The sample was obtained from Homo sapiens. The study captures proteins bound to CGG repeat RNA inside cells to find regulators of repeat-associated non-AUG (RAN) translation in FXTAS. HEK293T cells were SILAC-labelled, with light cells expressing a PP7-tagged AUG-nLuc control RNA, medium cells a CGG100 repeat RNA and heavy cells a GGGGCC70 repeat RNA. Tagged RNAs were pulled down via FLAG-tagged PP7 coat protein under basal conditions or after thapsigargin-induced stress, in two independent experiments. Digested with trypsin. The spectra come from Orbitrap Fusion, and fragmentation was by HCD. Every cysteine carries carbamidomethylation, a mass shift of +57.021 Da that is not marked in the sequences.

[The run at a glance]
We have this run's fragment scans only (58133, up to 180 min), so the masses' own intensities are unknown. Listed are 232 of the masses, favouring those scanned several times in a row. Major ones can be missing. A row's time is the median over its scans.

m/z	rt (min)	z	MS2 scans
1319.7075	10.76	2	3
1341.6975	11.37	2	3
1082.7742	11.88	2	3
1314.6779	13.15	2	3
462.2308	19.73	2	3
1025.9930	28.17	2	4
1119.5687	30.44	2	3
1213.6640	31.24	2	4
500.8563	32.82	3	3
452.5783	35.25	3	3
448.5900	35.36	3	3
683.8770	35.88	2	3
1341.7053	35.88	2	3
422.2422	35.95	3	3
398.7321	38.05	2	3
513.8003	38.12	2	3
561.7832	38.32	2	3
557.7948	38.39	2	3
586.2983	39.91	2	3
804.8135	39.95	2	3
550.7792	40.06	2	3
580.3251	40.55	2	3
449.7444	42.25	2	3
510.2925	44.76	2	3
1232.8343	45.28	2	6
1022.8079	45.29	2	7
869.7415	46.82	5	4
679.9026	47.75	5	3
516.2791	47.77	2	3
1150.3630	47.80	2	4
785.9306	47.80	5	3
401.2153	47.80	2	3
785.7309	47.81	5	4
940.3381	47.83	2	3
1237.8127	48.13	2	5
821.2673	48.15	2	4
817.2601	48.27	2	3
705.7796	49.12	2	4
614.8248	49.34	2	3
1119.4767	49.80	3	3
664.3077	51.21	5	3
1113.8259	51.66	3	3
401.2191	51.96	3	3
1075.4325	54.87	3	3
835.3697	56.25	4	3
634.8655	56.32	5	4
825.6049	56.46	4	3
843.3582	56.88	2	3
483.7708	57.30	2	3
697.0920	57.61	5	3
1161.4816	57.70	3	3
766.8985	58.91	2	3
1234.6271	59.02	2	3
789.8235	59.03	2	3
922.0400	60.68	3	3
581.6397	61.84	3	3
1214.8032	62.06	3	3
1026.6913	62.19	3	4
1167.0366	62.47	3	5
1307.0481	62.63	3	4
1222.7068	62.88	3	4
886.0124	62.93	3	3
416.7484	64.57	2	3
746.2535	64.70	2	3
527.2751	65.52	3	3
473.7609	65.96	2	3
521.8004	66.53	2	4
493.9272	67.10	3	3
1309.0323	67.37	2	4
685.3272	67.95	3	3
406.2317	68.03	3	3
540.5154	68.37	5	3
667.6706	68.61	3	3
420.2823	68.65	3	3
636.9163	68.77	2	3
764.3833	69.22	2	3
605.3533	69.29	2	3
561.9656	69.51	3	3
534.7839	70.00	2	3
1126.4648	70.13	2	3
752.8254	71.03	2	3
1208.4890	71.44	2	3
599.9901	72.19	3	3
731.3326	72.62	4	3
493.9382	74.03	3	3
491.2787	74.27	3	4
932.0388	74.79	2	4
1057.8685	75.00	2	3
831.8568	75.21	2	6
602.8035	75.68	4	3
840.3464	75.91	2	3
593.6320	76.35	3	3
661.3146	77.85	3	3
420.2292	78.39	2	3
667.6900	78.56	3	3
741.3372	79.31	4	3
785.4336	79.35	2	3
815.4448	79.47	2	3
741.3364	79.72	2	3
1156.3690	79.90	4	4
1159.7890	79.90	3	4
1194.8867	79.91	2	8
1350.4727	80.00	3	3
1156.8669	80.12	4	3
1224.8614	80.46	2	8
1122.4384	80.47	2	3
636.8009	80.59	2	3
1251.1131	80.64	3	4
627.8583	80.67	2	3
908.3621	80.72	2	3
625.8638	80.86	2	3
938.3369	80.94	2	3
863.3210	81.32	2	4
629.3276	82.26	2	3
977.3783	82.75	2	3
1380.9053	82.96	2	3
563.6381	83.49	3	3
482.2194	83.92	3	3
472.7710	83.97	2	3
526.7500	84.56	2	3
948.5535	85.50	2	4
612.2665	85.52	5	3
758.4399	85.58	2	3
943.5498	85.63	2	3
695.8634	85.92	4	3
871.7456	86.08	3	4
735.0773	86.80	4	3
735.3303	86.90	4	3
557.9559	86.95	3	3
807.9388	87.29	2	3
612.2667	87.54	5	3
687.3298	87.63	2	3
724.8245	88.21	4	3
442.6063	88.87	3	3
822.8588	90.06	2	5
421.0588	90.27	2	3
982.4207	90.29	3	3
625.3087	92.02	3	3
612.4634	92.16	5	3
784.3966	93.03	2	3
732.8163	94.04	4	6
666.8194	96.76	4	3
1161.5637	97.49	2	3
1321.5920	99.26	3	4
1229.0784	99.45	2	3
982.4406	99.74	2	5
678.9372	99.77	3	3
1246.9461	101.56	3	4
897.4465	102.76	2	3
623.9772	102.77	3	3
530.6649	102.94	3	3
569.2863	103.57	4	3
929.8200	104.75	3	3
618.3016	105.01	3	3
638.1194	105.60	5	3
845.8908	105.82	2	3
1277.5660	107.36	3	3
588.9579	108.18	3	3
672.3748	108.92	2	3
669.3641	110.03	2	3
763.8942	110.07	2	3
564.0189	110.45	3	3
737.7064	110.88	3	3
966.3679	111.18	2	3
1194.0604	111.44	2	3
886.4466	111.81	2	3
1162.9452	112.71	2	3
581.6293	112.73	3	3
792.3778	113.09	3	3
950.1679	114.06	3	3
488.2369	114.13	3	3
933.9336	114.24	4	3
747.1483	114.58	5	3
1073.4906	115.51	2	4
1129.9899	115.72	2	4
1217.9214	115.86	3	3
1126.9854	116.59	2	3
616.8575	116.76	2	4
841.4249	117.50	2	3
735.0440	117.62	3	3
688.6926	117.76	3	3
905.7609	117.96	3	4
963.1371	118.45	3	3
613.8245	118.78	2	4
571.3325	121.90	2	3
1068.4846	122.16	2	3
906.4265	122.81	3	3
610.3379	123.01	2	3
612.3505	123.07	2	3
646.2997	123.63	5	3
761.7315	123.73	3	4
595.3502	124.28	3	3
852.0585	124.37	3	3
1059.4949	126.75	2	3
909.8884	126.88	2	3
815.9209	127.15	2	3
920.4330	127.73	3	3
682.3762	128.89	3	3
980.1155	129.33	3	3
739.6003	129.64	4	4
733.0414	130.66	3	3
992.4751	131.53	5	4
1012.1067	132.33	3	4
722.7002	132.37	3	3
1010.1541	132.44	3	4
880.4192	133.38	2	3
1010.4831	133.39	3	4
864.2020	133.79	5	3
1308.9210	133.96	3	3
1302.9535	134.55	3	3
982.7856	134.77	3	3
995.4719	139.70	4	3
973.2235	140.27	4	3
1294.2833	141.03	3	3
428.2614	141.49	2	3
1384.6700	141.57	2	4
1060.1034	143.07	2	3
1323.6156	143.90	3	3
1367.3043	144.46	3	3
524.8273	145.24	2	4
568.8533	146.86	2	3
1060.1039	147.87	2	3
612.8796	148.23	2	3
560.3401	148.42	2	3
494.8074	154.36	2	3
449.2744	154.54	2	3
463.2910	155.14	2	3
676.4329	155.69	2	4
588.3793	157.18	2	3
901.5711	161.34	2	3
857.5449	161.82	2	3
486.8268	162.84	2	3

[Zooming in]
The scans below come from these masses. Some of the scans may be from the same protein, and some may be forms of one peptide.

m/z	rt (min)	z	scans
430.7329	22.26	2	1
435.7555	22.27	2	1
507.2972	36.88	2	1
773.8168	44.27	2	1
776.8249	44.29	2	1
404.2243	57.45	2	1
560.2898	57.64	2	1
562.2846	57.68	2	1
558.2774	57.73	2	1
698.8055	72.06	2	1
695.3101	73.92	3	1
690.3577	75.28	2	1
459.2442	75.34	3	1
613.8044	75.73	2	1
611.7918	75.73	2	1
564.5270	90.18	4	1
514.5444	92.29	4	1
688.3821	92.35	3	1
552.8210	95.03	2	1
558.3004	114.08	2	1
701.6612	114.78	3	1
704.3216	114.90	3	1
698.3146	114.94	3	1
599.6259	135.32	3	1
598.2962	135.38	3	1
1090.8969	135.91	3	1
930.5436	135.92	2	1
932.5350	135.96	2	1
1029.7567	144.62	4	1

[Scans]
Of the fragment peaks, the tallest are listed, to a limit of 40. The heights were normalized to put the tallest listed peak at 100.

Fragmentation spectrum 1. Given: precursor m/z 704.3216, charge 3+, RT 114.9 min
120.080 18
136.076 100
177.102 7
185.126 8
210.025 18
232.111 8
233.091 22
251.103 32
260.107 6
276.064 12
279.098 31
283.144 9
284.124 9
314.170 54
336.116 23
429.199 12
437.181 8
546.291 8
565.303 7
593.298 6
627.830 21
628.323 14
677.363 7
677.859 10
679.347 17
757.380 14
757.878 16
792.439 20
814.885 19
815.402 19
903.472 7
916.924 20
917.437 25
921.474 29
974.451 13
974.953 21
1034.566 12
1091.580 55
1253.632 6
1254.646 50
Proposed sequence: YDGFDCVYGLELNK(+8.01)DER(+10.01) [99%]
Protein: Spindlin-1 (SPIN1, Q9Y657)
Identified fragments:
  136.076 immonium Y
  1091.580 y9
  314.170 y2
  1254.646 y10
  251.103 a2
  279.098 b2
  921.474 y7
  336.116 b3
  627.830 y10^2
  974.953 y16^2 13C
  916.924 y15^2
  792.439 y6
  814.885 y13^2
  120.080 immonium F
  679.347 y5
  757.878 y12^2 13C
  757.380 y12^2
  974.451 y16^2
  1034.566 y8
  276.064 internal-DC
  429.199 y3
  677.859 y11^2 13C
  546.291 y9^2
  185.126 y1
  232.111 internal-CV-28
  903.472 y7-18
  677.363 y11^2
  565.303 y4
  260.107 internal-CV

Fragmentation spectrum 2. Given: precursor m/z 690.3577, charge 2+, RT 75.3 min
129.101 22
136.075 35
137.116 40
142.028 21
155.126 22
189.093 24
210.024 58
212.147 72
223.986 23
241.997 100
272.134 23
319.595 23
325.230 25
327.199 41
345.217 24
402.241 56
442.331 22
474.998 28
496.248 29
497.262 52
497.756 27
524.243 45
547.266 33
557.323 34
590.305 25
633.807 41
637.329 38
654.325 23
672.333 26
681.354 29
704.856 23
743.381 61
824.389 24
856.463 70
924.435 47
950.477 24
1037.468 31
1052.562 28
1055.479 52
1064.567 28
Proposed sequence: ISDAHLADTMIGK(+8.01) [99%]
Protein: Spindlin-1 (SPIN1, Q9Y657)
Identified fragments:
  212.147 y2
  856.463 y8
  743.381 y7
  1055.479 b10
  497.262 y9^2
  924.435 b9
  524.243 b5
  633.807 y12^2
  137.116 y1-18
  637.329 b6
  557.323 y5
  1037.468 b10-18
  496.248 a5
  681.354 precursor-18^2
  1064.567 y10
  672.333 y6
  325.230 y3
  590.305 y11^2
  654.325 y6-18
  155.126 y1

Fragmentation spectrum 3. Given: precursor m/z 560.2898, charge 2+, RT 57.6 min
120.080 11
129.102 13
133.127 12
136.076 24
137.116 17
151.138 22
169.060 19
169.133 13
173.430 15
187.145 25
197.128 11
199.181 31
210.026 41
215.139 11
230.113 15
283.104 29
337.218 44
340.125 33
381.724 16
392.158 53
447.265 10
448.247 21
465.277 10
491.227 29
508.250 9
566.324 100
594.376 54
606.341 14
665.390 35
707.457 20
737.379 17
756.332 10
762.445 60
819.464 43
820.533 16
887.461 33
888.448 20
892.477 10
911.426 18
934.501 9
Proposed sequence: EGNGPVTQWK(+4.03) [99%]
Protein: Spindlin-1 (SPIN1, Q9Y657)
Identified fragments:
  566.324 y4
  762.445 y6
  337.218 y2
  819.464 y7
  665.390 y5
  340.125 b4-18
  283.104 b3-18
  151.138 y1
  448.247 y3-17
  169.060 b2-18
  381.724 y6^2
  230.113 internal-TQ
  169.133 internal-PV-28
  133.127 y1-18
  197.128 internal-PV
  447.265 y3-18
  465.277 y3

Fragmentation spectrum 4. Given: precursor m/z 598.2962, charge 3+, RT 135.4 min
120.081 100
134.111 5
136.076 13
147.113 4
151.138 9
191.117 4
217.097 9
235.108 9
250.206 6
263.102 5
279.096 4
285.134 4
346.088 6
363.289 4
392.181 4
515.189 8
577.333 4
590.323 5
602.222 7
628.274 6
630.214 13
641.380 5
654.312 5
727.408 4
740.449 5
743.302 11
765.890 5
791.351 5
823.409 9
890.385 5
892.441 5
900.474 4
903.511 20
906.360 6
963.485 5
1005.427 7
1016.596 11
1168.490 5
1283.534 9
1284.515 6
Proposed sequence: FDDDFHIYVYDLVK(+4.03) [99%]
Protein: Spindlin-1 (SPIN1, Q9Y657) (or a close relative)
Identified fragments:
  120.081 immonium F
  903.511 y7
  136.076 immonium Y
  1016.596 y8
  823.409 y13^2
  235.108 a2
  151.138 y1
  515.189 internal-DDFH
  346.088 internal-DDD
  250.206 y2
  263.102 b2
  641.380 y5
  740.449 y6
  765.890 y12^2
  134.111 y1-17
  279.096 internal-YD
  363.289 y3
  285.134 internal-FH
  577.333 y9^2
  392.181 internal-YDL

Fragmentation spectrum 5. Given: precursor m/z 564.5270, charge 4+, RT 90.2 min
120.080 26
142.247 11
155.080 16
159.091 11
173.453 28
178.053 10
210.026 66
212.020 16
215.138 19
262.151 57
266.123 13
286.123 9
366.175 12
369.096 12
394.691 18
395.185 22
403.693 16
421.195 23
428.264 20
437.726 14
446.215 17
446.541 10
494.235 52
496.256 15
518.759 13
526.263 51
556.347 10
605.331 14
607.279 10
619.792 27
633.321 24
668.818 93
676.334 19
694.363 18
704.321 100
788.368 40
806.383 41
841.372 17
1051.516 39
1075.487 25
Proposed sequence: DLHQPNTIPGMPLHPETDSR [99%]
Protein: Mitogen-activated protein kinase kinase kinase 20 (MAP3K20, Q9NYL2)
Identified fragments:
  704.321 y6
  668.818 y12^2
  262.151 y2
  494.235 b4
  526.263 y9^2
  806.383 b7
  788.368 b7-18
  1051.516 y9
  633.321 internal-PGMPLH
  421.195 y7^2
  395.185 b7-17^2
  676.334 y18^3
  215.138 internal-TI
  394.691 b7-18^2
  446.215 y12^3
  841.372 y7
  155.080 internal-PG
  403.693 b7^2
  496.256 internal-PGMPL
  266.123 internal-HQ
  366.175 b3
  286.123 internal-PGM

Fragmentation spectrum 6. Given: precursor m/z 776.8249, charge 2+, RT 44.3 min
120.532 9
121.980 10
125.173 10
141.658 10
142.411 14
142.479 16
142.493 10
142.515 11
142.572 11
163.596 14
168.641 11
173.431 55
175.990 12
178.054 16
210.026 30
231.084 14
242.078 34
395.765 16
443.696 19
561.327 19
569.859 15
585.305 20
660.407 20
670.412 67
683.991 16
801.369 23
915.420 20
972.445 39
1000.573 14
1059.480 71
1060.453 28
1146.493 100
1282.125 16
Proposed sequence: DSGFSSGNTDTSSER(+6.02) [90%]
Protein: Mitogen-activated protein kinase kinase kinase 20 (MAP3K20, Q9NYL2)
Identified fragments:
  1146.493 y11
  1059.480 y10
  972.445 y9
  242.078 b3-18
  801.369 y7
  915.420 y8
  585.305 y5

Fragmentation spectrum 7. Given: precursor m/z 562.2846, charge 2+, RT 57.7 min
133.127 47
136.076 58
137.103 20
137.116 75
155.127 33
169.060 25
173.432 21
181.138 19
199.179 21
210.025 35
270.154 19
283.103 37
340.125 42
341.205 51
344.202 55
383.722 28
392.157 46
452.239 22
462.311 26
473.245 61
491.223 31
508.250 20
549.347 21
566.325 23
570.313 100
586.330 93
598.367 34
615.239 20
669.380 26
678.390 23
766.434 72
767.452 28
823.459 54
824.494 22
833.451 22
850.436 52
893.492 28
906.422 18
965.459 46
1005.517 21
Relative to scan 3, this peptide measures about 3.99 Da heavier. Moved by the same mass: scan 3's y1 to 155.127, y2 to 341.205, y4 to 570.313, y5 to 669.380, y6 to 766.434.
Proposed sequence: EGNGPVTQWK(+8.01) [99%]
Protein: Spindlin-1 (SPIN1, Q9Y657)
Identified fragments:
  570.313 y4
  137.116 y1-18
  766.434 y6
  823.459 y7
  341.205 y2
  340.125 b4-18
  283.103 b3-18
  155.127 y1
  383.722 y6^2
  669.380 y5
  169.060 b2-18
  452.239 y3-17

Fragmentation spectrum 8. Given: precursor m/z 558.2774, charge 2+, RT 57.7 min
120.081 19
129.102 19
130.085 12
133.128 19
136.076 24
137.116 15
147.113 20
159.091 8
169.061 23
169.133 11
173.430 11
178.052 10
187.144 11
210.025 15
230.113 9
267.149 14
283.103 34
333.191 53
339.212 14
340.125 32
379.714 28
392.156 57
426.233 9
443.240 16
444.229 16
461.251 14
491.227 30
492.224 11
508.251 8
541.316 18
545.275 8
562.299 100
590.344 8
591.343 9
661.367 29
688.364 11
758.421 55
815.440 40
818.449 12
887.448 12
Relative to scan 3, the neutral mass is about 4.02 Da lighter. Moved by the same mass: scan 3's y1 to 147.113, y2 to 333.191, y3 to 461.251, y4 to 562.299, y5 to 661.367.
Proposed sequence: EGNGPVTQWK [99%]
Protein: Spindlin-1 (SPIN1, Q9Y657)
Identified fragments:
  562.299 y4
  758.421 y6
  333.191 y2
  815.440 y7
  283.103 b3-18
  340.125 b4-18
  661.367 y5
  379.714 y6^2
  169.061 b2-18
  147.113 y1
  129.102 y1-18
  443.240 y3-18
  444.229 y3-17
  461.251 y3
  130.085 y1-17
  426.233 internal-PVTQ
  230.113 internal-TQ
  545.275 y4-17
  159.091 immonium W

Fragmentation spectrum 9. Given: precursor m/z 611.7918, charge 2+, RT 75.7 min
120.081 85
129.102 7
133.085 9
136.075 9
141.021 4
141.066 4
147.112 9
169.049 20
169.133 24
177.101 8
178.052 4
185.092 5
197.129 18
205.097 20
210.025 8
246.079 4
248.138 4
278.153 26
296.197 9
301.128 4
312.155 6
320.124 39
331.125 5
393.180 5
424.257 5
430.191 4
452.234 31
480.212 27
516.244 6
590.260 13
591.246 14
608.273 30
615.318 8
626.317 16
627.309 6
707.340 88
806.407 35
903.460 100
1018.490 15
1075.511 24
Proposed sequence: FGDPVVQSDMK [99%]
Protein: Heat shock 70 kDa protein 1A (HSPA1A, P0DMV8)
Identified fragments:
  903.460 y8
  707.340 y6
  120.081 immonium F
  320.124 b3
  806.407 y7
  452.234 y8^2
  608.273 y5
  480.212 y4
  278.153 y2
  169.133 internal-PV-28
  1075.511 y10
  205.097 b2
  197.129 internal-PV
  626.317 internal-PVVQSD
  1018.490 y9
  591.246 y5-17
  590.260 y5-18
  147.112 y1
  296.197 internal-PVV
  177.101 a2
  615.318 b6
  129.102 y1-18
  516.244 b5
  312.155 internal-DPV
  393.180 y3
  331.125 internal-QSD
  424.257 internal-PVVQ
  430.191 internal-VQSD

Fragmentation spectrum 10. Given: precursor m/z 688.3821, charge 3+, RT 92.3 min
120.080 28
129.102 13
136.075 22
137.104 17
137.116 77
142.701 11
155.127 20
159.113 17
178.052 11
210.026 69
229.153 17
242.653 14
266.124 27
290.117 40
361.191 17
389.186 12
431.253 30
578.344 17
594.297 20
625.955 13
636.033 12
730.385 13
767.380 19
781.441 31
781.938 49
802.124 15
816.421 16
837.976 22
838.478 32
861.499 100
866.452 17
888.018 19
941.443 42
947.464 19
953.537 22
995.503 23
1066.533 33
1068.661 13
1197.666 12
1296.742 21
Proposed sequence: TGMVIHQVEAK(+8.01)PSVYFIK(+8.01) [99%]
Protein: Spindlin-1 (SPIN1, Q9Y657) (or a close relative)
Identified fragments:
  861.499 y7
  137.116 y1-18
  781.938 y13^2 13C
  290.117 b3
  1066.533 b10
  838.478 y14^2 13C
  781.441 y13^2
  431.253 y7^2
  120.080 immonium F
  266.124 internal-HQ
  995.503 b9
  136.075 immonium Y
  837.976 y14^2
  1296.742 y11
  155.127 y1
  767.380 b7
  866.452 b8
  361.191 a4
  578.344 y4
  816.421 b15-17^2
  1068.661 y9
  1197.666 y10
  389.186 b4

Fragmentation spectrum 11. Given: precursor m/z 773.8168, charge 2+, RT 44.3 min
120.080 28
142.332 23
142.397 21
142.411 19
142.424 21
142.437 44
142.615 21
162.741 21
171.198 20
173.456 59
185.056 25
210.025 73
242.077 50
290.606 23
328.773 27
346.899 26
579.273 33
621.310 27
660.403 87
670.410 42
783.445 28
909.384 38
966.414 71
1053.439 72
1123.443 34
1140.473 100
Compared with scan 6, the neutral mass is about 6.02 Da lighter. Shifted by that mass: that scan's y8 to 909.384, y9 to 966.414, y11 to 1140.473.
Proposed sequence: DSGFSSGNTDTSSER [90%]
Protein: Mitogen-activated protein kinase kinase kinase 20 (MAP3K20, Q9NYL2)
Identified fragments:
  1140.473 y11
  1053.439 y10
  966.414 y9
  242.077 b3-18
  909.384 y8
  1123.443 y11-17
  579.273 y5
  120.080 immonium F
  185.056 b2-18

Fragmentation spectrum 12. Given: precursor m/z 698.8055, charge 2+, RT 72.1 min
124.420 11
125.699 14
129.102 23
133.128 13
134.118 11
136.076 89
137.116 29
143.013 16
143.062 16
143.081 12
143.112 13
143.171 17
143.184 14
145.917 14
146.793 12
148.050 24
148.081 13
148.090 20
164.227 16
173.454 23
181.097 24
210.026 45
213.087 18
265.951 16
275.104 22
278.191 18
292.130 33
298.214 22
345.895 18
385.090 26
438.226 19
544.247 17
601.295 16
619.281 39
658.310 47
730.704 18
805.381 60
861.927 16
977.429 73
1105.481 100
Proposed sequence: YQQGDFGYCPR(+6.02) [99%]
Protein: Casein kinase II subunit beta (CSNK2B, P67870)
Identified fragments:
  1105.481 y9
  136.076 immonium Y
  977.429 y8
  805.381 y6
  658.310 y5
  292.130 b2
  275.104 b2-17
  438.226 y3
  278.191 y2
  544.247 y9-18^2
  601.295 y4

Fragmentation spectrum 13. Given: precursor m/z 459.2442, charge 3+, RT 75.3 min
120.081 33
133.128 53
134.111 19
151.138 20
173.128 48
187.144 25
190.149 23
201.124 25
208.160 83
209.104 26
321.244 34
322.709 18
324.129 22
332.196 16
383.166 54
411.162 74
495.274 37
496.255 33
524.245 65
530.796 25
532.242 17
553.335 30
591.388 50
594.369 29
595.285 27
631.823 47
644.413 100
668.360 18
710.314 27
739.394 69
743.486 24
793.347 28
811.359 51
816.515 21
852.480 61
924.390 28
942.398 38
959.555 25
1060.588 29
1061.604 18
Relative to scan 2, the neutral mass is about 3.99 Da lighter. The peaks in common include that scan's b5. Shifted by that mass: scan 2's y1 to 151.138, y2 to 208.160, y3 to 321.244, y5 to 553.335, y7 to 739.394.
Proposed sequence: ISDAHLADTMIGK(+4.03) [99%]
Protein: Spindlin-1 (SPIN1, Q9Y657)
Identified fragments:
  208.160 y2
  411.162 internal-SDAH
  739.394 y7
  524.245 b5
  852.480 y8
  133.128 y1-18
  173.128 a2
  631.823 y12^2
  495.274 y9^2
  321.244 y3
  496.255 a5
  553.335 y5
  1060.588 y10
  209.104 internal-AH
  201.124 b2
  530.796 y10^2
  190.149 y2-18
  324.129 internal-DAH
  151.138 y1
  134.111 y1-17
  668.360 y6

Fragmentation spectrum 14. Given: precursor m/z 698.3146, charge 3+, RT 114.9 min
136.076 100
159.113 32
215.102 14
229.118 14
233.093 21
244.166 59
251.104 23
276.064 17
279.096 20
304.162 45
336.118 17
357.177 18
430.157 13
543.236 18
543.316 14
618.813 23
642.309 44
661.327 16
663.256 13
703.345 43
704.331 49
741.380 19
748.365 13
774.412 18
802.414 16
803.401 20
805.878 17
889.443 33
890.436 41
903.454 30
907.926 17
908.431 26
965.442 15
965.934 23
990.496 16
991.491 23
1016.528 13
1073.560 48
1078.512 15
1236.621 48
Compared with scan 1, this peptide measures about 18.02 Da lighter. Shared peaks include scan 1's b2 and b3. Moved by the same mass: scan 1's y5 to 661.327, y6 to 774.412, y7 to 903.454, y8 to 1016.528, y9 to 1073.560.
Proposed sequence: YDGFDCVYGLELNKDER [99%]
Protein: Spindlin-1 (SPIN1, Q9Y657)
Identified fragments:
  136.076 immonium Y
  1236.621 y10
  1073.560 y9
  304.162 y2
  903.454 y7
  908.431 y15^2 13C
  618.813 y10^2
  251.104 a2
  279.096 b2
  774.412 y6
  357.177 internal-ELN
  336.118 b3
  276.064 internal-DC
  907.926 y15^2
  805.878 y13^2
  661.327 y5
  965.442 y16^2
  748.365 y12^2
  1016.528 y8

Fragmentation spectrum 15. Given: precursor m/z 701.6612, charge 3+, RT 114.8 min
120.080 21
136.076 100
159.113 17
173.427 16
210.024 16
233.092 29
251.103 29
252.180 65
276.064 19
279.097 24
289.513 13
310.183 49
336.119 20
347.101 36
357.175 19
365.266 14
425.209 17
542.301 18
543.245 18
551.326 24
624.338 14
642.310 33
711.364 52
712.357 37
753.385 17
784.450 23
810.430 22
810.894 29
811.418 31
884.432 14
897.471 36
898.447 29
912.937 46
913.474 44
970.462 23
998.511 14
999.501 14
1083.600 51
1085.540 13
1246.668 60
Against scan 14, this peptide measures about 10.04 Da heavier. The peaks in common include scan 14's b2 and b3. Moved by the same mass, divided by the ion's charge: scan 14's y6 to 784.450, y9 to 1083.600, y10 to 1246.668, y12^2 to 753.385, y13^2 to 810.894.
Proposed sequence: YDGFDCVYGLELNK(+4.03)DER(+6.02) [99%]
Protein: Spindlin-1 (SPIN1, Q9Y657)
Identified fragments:
  136.076 immonium Y
  1246.668 y10
  1083.600 y9
  310.183 y2
  912.937 y15^2
  251.103 a2
  810.894 y13^2
  279.097 b2
  970.462 y16^2
  784.450 y6
  120.080 immonium F
  336.119 b3
  357.175 internal-ELN
  276.064 internal-DC
  542.301 y9^2
  425.209 y3
  753.385 y12^2
  884.432 y14^2

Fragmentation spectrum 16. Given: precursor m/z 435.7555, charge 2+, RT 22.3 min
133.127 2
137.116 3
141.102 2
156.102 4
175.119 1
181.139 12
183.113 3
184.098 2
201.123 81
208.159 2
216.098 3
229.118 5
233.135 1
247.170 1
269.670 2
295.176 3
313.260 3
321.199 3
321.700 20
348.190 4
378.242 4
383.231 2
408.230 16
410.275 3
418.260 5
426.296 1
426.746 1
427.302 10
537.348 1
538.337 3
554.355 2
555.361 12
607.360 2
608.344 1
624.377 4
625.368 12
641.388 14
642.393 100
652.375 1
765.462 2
Proposed sequence: DISQNK(+4.03)R(+6.02) [99%]
Protein: Heat shock 70 kDa protein 1A (HSPA1A, P0DMV8) (or a close relative)
Identified fragments:
  642.393 y5
  201.123 a2
  321.700 y5^2
  625.368 y5-17
  555.361 y4
  181.139 y1
  427.302 y3
  229.118 b2
  624.377 y5-18
  378.242 y6^2
  216.098 internal-SQ
  538.337 y4-17
  313.260 y2
  410.275 y3-17
  269.670 y4-17^2
  247.170 internal-NK(+4.03)
  426.746 precursor-18^2
  537.348 y4-18

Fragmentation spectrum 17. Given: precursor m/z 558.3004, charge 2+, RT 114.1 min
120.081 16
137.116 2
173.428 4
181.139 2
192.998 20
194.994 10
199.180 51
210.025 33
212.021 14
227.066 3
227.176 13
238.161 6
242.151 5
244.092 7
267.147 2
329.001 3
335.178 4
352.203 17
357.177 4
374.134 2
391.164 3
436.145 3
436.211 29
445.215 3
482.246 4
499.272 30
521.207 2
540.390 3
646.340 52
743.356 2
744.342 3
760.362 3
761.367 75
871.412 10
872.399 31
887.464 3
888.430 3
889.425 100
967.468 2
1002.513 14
Proposed sequence: LLQDFFNGR(+6.02) [99%]
Protein: Heat shock 70 kDa protein 1A (HSPA1A, P0DMV8)
Identified fragments:
  889.425 y7
  761.367 y6
  646.340 y5
  199.180 a2
  872.399 y7-17
  499.272 y4
  436.211 y7-18^2
  352.203 y3
  120.081 immonium F
  1002.513 y8
  227.176 b2
  871.412 y7-18
  244.092 internal-QD
  238.161 y2
  242.151 internal-LQ
  357.177 internal-LQD
  335.178 y3-17
  482.246 y4-17
  744.342 y6-17
  391.164 internal-QDF
  445.215 y7^2
  181.139 y1
  743.356 y6-18

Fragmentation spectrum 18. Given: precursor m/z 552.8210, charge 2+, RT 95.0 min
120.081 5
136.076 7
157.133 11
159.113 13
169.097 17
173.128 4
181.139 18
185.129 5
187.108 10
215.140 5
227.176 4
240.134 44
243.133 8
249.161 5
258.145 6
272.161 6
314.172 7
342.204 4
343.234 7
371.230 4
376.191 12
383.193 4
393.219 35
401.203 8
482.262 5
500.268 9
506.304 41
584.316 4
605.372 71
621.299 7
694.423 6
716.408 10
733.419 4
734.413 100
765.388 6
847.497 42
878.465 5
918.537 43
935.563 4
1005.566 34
Proposed sequence: VSALEVLPDR(+6.02) [99%]
Protein: Spindlin-1 (SPIN1, Q9Y657)
Identified fragments:
  734.413 y6
  605.372 y5
  240.134 b3-18
  918.537 y8
  847.497 y7
  506.304 y4
  393.219 y3
  1005.566 y9
  181.139 y1
  169.097 b2-18
  159.113 a2
  376.191 y3-17
  157.133 internal-AL-28
  187.108 b2
  716.408 y6-18
  500.268 b5
  243.133 internal-LE
  401.203 internal-SALE
  343.234 a4
  314.172 internal-ALE
  272.161 internal-SAL
  258.145 b3
  215.140 internal-LE-28
  482.262 b5-18
  185.129 internal-AL
  342.204 internal-LEV
  371.230 b4

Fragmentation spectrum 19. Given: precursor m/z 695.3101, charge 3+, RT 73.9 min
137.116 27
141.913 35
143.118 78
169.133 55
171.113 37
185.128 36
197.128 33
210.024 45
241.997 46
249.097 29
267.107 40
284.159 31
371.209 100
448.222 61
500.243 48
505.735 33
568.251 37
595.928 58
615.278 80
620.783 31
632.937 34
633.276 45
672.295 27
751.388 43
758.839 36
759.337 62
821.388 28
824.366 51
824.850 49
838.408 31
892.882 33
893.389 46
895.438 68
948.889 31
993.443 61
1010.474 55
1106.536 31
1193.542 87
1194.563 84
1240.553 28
Proposed sequence: AVEHMFETEDGSK(+8.01)DEWR(+10.01) [99%]
Protein: Spindlin-1 (SPIN1, Q9Y657)
Identified fragments:
  371.209 y2
  615.278 y4
  143.118 a2
  895.438 y7
  759.337 y12^2 13C
  448.222 y7^2
  993.443 y8-17
  1010.474 y8
  824.366 y13^2
  500.243 y3
  893.389 y14^2 13C
  751.388 y5
  267.107 internal-EH
  568.251 b5
  171.113 b2
  758.839 y12^2
  185.128 y1
  505.735 y8^2
  892.882 y14^2
  838.408 y6
  620.783 y10^2
  948.889 y15-17^2
  249.097 internal-EH-18
  821.388 y6-17
  1240.553 y10

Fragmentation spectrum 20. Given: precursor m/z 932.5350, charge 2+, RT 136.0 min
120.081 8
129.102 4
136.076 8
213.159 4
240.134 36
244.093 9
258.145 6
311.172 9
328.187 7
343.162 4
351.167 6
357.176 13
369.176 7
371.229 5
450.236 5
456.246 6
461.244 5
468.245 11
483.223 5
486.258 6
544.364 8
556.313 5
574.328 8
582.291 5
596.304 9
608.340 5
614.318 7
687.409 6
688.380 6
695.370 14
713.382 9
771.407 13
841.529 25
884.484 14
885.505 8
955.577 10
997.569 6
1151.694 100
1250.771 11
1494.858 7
Proposed sequence: GTVLDQVPVNPSLYLIK(+8.01) [99%]
Protein: Spindlin-1 (SPIN1, Q9Y657) (or a close relative)
Identified fragments:
  1151.694 y10
  240.134 b3-18
  841.529 y7
  695.370 b7-18
  357.176 internal-LDQ
  1250.771 y11
  468.245 b5-18
  955.577 y8
  596.304 b6-18
  311.172 internal-PVN
  713.382 b7
  244.093 internal-DQ
  574.328 internal-PSLYL
  544.364 y4
  136.076 immonium Y
  614.318 b6
  328.187 internal-VLD
  687.409 internal-PSLYLI
  258.145 b3
  486.258 b5
  456.246 internal-VLDQ
  608.340 internal-PVNPSL
  371.229 b4
  461.244 internal-PSLY
  213.159 internal-VL
  343.162 internal-DQV

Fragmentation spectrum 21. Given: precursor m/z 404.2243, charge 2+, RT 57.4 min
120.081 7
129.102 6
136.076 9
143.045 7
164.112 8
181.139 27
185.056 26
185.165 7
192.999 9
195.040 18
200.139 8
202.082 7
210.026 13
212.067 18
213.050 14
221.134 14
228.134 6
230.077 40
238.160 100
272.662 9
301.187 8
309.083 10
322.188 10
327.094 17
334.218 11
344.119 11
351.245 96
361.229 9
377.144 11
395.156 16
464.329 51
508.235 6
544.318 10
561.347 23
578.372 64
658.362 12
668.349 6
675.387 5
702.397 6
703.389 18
Proposed sequence: DNNLLGR(+6.02) [99%]
Protein: Heat shock 70 kDa protein 1A (HSPA1A, P0DMV8) (or a close relative)
Identified fragments:
  238.160 y2
  351.245 y3
  578.372 y5
  464.329 y4
  230.077 b2
  181.139 y1
  561.347 y5-17
  212.067 b2-18
  327.094 b3-17
  221.134 y2-17
  213.050 b2-17
  344.119 b3
  334.218 y3-17
  164.112 y1-17
  200.139 internal-NL-28
  202.082 a2
  228.134 internal-NL
  675.387 y6-17

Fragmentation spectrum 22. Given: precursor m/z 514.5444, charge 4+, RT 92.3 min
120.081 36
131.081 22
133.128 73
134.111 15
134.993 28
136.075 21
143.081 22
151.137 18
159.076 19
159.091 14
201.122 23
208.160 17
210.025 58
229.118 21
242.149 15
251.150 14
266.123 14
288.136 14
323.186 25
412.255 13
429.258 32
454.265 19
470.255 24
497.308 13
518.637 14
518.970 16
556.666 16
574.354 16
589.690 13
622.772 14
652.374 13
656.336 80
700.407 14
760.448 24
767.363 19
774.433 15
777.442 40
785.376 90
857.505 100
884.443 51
Proposed sequence: TGMVIHQVEAK(+4.03)PSVYFIK(+4.03) [90%]
Protein: Spindlin-1 (SPIN1, Q9Y657) (or a close relative)
Identified fragments:
  857.505 y7
  133.128 y1-18
  777.442 y13^2
  120.081 immonium F
  429.258 y7^2
  760.448 y6
  131.081 a2
  136.075 immonium Y
  159.076 b2
  151.137 y1
  518.970 y13^3 13C
  574.354 y4
  134.111 y1-17
  518.637 y13^3
  288.136 internal-GMV
  700.407 y12-17^2

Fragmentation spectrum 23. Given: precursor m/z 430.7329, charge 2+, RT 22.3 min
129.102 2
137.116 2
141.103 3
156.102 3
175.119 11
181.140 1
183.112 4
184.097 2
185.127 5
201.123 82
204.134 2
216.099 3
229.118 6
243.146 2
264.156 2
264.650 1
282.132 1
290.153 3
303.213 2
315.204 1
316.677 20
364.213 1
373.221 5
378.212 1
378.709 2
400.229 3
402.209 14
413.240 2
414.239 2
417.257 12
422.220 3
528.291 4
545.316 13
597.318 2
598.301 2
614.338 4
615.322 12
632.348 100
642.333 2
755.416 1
Relative to scan 16, this peptide measures about 10.05 Da lighter. Recurring here: that scan's b2. Shifted by that mass, divided by the ion's charge: that scan's y2 to 303.213, y3 to 417.257, y4 to 545.316, y5 to 632.348, y5^2 to 316.677.
Proposed sequence: DISQNKR [99%]
Protein: Heat shock 70 kDa protein 1A (HSPA1A, P0DMV8) (or a close relative)
Identified fragments:
  632.348 y5
  201.123 a2
  316.677 y5^2
  545.316 y4
  615.322 y5-17
  417.257 y3
  175.119 y1
  229.118 b2
  373.221 y6^2
  614.338 y5-18
  528.291 y4-17
  422.220 precursor-17^2
  400.229 y3-17
  216.099 internal-SQ
  303.213 y2
  243.146 internal-NK
  264.650 y4-17^2
  364.213 y6-18^2

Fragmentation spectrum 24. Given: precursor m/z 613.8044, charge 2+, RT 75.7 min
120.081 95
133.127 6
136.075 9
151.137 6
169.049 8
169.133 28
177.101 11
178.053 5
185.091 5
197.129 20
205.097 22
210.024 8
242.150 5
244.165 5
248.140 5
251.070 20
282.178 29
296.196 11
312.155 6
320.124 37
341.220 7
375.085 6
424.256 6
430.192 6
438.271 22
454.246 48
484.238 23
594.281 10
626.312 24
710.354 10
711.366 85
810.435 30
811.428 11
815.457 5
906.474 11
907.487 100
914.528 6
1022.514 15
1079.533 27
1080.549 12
Against scan 9, the neutral mass is about 4.03 Da heavier. Recurring here: that scan's b2 and b3. Moved by the same mass: scan 9's y1 to 151.137, y2 to 282.178, y4 to 484.238, y6 to 711.366, y7 to 810.435.
Proposed sequence: FGDPVVQSDMK(+4.03) [99%]
Protein: Heat shock 70 kDa protein 1A (HSPA1A, P0DMV8)
Identified fragments:
  907.487 y8
  120.081 immonium F
  711.366 y6
  454.246 y8^2
  320.124 b3
  810.435 y7
  282.178 y2
  169.133 internal-PV-28
  1079.533 y10
  626.312 internal-PVVQSD
  484.238 y4
  205.097 b2
  197.129 internal-PV
  1022.514 y9
  177.101 a2
  296.196 internal-PVV
  594.281 y5-18
  424.256 internal-PVVQ
  430.192 internal-VQSD
  312.155 internal-DPV
  151.137 y1
  133.127 y1-18

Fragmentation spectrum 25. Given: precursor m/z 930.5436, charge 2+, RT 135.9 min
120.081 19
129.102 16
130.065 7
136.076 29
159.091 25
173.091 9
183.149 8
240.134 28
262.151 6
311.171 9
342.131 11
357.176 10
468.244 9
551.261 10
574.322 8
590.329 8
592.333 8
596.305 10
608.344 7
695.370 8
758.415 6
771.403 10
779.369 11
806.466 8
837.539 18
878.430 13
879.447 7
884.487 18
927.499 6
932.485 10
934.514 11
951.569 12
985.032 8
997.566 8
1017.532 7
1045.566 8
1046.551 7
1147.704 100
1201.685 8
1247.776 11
Proposed sequence: GTVLDQVPVNPSLYLIK(+4.03) [60%]
Protein: Spindlin-1 (SPIN1, Q9Y657) (or a close relative), if the peptide is right
Identified fragments:
  1147.704 y10
  136.076 immonium Y
  240.134 b3-18
  837.539 y7
  951.569 y8
  596.305 b6-18
  357.176 internal-LDQ
  311.171 internal-PVN
  468.244 b5-18
  574.322 internal-PSLYL
  695.370 b7-18
  608.344 internal-PVNPSL

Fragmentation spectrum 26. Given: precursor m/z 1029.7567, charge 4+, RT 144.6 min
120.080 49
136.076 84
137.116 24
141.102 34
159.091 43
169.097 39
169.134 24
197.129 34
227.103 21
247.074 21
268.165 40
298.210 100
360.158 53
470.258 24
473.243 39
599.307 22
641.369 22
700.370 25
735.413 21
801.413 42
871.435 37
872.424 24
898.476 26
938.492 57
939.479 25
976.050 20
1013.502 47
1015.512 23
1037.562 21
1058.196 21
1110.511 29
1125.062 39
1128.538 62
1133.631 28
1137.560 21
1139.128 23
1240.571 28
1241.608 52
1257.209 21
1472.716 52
Proposed sequence: APVMNTWFYITYEK(+8.01)DPVLYMYQLLDDYK(+8.01)EGDLR(+10.01) [90%]
Protein: Spindlin-1 (SPIN1, Q9Y657)
Identified fragments:
  298.210 y2
  136.076 immonium Y
  1128.538 y9
  1241.608 y10
  120.080 immonium F
  1013.502 y8
  159.091 immonium W
  268.165 b3
  169.097 b2
  1125.062 y18^2
  141.102 a2
  197.129 internal-PV
  1110.511 b9
  898.476 y7
  470.258 y4
  169.134 internal-PV-28
  599.307 y5
  735.413 y6

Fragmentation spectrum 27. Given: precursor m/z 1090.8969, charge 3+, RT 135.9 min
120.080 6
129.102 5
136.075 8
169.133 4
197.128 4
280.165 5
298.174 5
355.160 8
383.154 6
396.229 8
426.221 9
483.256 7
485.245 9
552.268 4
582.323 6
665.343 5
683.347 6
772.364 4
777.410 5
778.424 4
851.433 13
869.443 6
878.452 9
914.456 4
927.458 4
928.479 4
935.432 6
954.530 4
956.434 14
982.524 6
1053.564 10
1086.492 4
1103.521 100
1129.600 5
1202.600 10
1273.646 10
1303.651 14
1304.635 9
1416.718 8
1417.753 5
Proposed sequence: MK(+4.03)EIAEAYLGYPVTNAVITVPAYFNDSQR(+6.02) [90%]
Protein: Heat shock 70 kDa protein 1A (HSPA1A, P0DMV8)
Identified fragments:
  1103.521 y9
  1303.651 y11
  1202.600 y10
  1273.646 b11
  1053.564 b9
  878.452 b16^2
  1416.718 y12
  136.075 immonium Y
  396.229 y3
  483.256 internal-PVTNA
  120.080 immonium F
  582.323 internal-PVTNAV
  869.443 b16-18^2
  935.432 y7
  298.174 internal-PVT
  777.410 b7
  280.165 b5-18^2
  197.128 internal-PV
  772.364 y6
  1086.492 y9-17
  169.133 internal-PV-28
  552.268 y9^2

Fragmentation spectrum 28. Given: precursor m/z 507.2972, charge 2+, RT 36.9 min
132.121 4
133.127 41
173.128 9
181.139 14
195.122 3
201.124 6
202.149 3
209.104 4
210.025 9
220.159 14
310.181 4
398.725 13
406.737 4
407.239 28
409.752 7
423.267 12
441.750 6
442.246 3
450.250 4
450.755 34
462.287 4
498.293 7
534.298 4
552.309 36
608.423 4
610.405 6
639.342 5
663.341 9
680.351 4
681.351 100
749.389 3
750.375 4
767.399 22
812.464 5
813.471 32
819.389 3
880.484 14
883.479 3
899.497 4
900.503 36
Proposed sequence: LSK(+4.03)EEIER(+6.02) [99%]
Protein: Heat shock 70 kDa protein 1A (HSPA1A, P0DMV8) (or a close relative)
Identified fragments:
  681.351 y5
  552.309 y4
  900.503 y7
  450.755 y7^2
  813.471 y6
  407.239 y6^2
  220.159 internal-SK(+4.03)
  181.139 y1
  398.725 y6-17^2
  423.267 y3
  663.341 y5-18
  173.128 a2
  498.293 precursor-18^2
  441.750 y7-18^2
  201.124 b2
  462.287 b4
  310.181 y2
  534.298 y4-18
  883.479 y7-17
  202.149 internal-SK(+4.03)-18
  442.246 y7-17^2

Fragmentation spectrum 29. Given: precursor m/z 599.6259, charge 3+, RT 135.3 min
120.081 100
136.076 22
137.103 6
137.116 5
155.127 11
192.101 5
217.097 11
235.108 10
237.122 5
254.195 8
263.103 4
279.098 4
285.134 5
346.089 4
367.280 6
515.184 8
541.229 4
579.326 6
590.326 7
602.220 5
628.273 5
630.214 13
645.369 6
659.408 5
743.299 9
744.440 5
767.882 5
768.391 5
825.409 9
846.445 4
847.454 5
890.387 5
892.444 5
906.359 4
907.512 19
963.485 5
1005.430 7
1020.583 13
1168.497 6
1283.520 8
Against scan 4, this peptide measures about 3.99 Da heavier. The peaks in common include that scan's b2. Shifted by that mass: scan 4's y1 to 155.127, y2 to 254.195, y3 to 367.280, y5 to 645.369, y6 to 744.440.
Proposed sequence: FDDDFHIYVYDLVK(+8.01) [99%]
Protein: Spindlin-1 (SPIN1, Q9Y657) (or a close relative)
Identified fragments:
  120.081 immonium F
  136.076 immonium Y
  907.512 y7
  1020.583 y8
  155.127 y1
  235.108 a2
  825.409 y13^2
  254.195 y2
  367.280 y3
  579.326 y9^2
  645.369 y5
  285.134 internal-FH
  744.440 y6
  137.116 y1-18
  767.882 y12^2
  263.103 b2
  346.089 internal-DDD
  279.098 internal-YD
  541.229 internal-YVYD

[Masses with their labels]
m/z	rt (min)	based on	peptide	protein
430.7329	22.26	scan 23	DISQNKR	HSPA1A (or a close relative)
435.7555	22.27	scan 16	DISQNK(+4.03)R(+6.02)	HSPA1A (or a close relative)
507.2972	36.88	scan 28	LSK(+4.03)EEIER(+6.02)	HSPA1A (or a close relative)
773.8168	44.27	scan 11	DSGFSSGNTDTSSER	MAP3K20
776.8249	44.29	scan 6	DSGFSSGNTDTSSER(+6.02)	MAP3K20
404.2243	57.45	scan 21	DNNLLGR(+6.02)	HSPA1A (or a close relative)
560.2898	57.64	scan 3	EGNGPVTQWK(+4.03)	SPIN1
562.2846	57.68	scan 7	EGNGPVTQWK(+8.01)	SPIN1
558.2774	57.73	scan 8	EGNGPVTQWK	SPIN1
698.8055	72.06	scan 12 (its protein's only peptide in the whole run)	YQQGDFGYCPR(+6.02)	CSNK2B (rests on one peptide)
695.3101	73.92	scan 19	AVEHMFETEDGSK(+8.01)DEWR(+10.01)	SPIN1
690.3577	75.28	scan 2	ISDAHLADTMIGK(+8.01)	SPIN1
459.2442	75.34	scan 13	ISDAHLADTMIGK(+4.03)	SPIN1
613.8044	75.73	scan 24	FGDPVVQSDMK(+4.03)	HSPA1A
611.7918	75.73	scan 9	FGDPVVQSDMK	HSPA1A
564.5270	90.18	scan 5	DLHQPNTIPGMPLHPETDSR	MAP3K20
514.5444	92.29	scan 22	TGMVIHQVEAK(+4.03)PSVYFIK(+4.03)	SPIN1 (or a close relative)
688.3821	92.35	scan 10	TGMVIHQVEAK(+8.01)PSVYFIK(+8.01)	SPIN1 (or a close relative)
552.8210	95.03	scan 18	VSALEVLPDR(+6.02)	SPIN1
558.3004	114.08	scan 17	LLQDFFNGR(+6.02)	HSPA1A
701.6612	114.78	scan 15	YDGFDCVYGLELNK(+4.03)DER(+6.02)	SPIN1
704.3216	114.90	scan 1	YDGFDCVYGLELNK(+8.01)DER(+10.01)	SPIN1
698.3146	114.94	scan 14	YDGFDCVYGLELNKDER	SPIN1
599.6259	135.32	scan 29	FDDDFHIYVYDLVK(+8.01)	SPIN1 (or a close relative)
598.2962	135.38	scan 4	FDDDFHIYVYDLVK(+4.03)	SPIN1 (or a close relative)
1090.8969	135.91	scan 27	MK(+4.03)EIAEAYLGYPVTNAVITVPAYFNDSQR(+6.02)	HSPA1A
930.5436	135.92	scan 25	GTVLDQVPVNPSLYLIK(+4.03) (uncertain)	SPIN1 (or a close relative), if the peptide is right
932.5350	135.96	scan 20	GTVLDQVPVNPSLYLIK(+8.01)	SPIN1 (or a close relative)
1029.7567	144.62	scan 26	APVMNTWFYITYEK(+8.01)DPVLYMYQLLDDYK(+8.01)EGDLR(+10.01)	SPIN1

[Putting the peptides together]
- Scans 1, 2, 3, 4, 7, 8, 10, 13, 14, 15, 18, 19, 20, 22, 26 and 29: 9 peptides of Spindlin-1 (SPIN1, Q9Y657). These scans cover residues 64-117, 123-152, 159-191 and 229-260 of its 262 residues. 3 of the peptides could also come from a close relative. Scan 25 may belong here too.
- Scans 5, 6 and 11: 2 peptides of Mitogen-activated protein kinase kinase kinase 20 (MAP3K20, Q9NYL2). These scans cover residues 656-670 and 736-755 of its 800 residues.
- Scans 9, 16, 17, 21, 23, 24, 27 and 28: 6 peptides of Heat shock 70 kDa protein 1A (HSPA1A, P0DMV8). These scans cover residues 78-88, 127-155, 252-258, 349-357, 452-458 and 510-517 of its 641 residues. 3 of the peptides could also come from a close relative.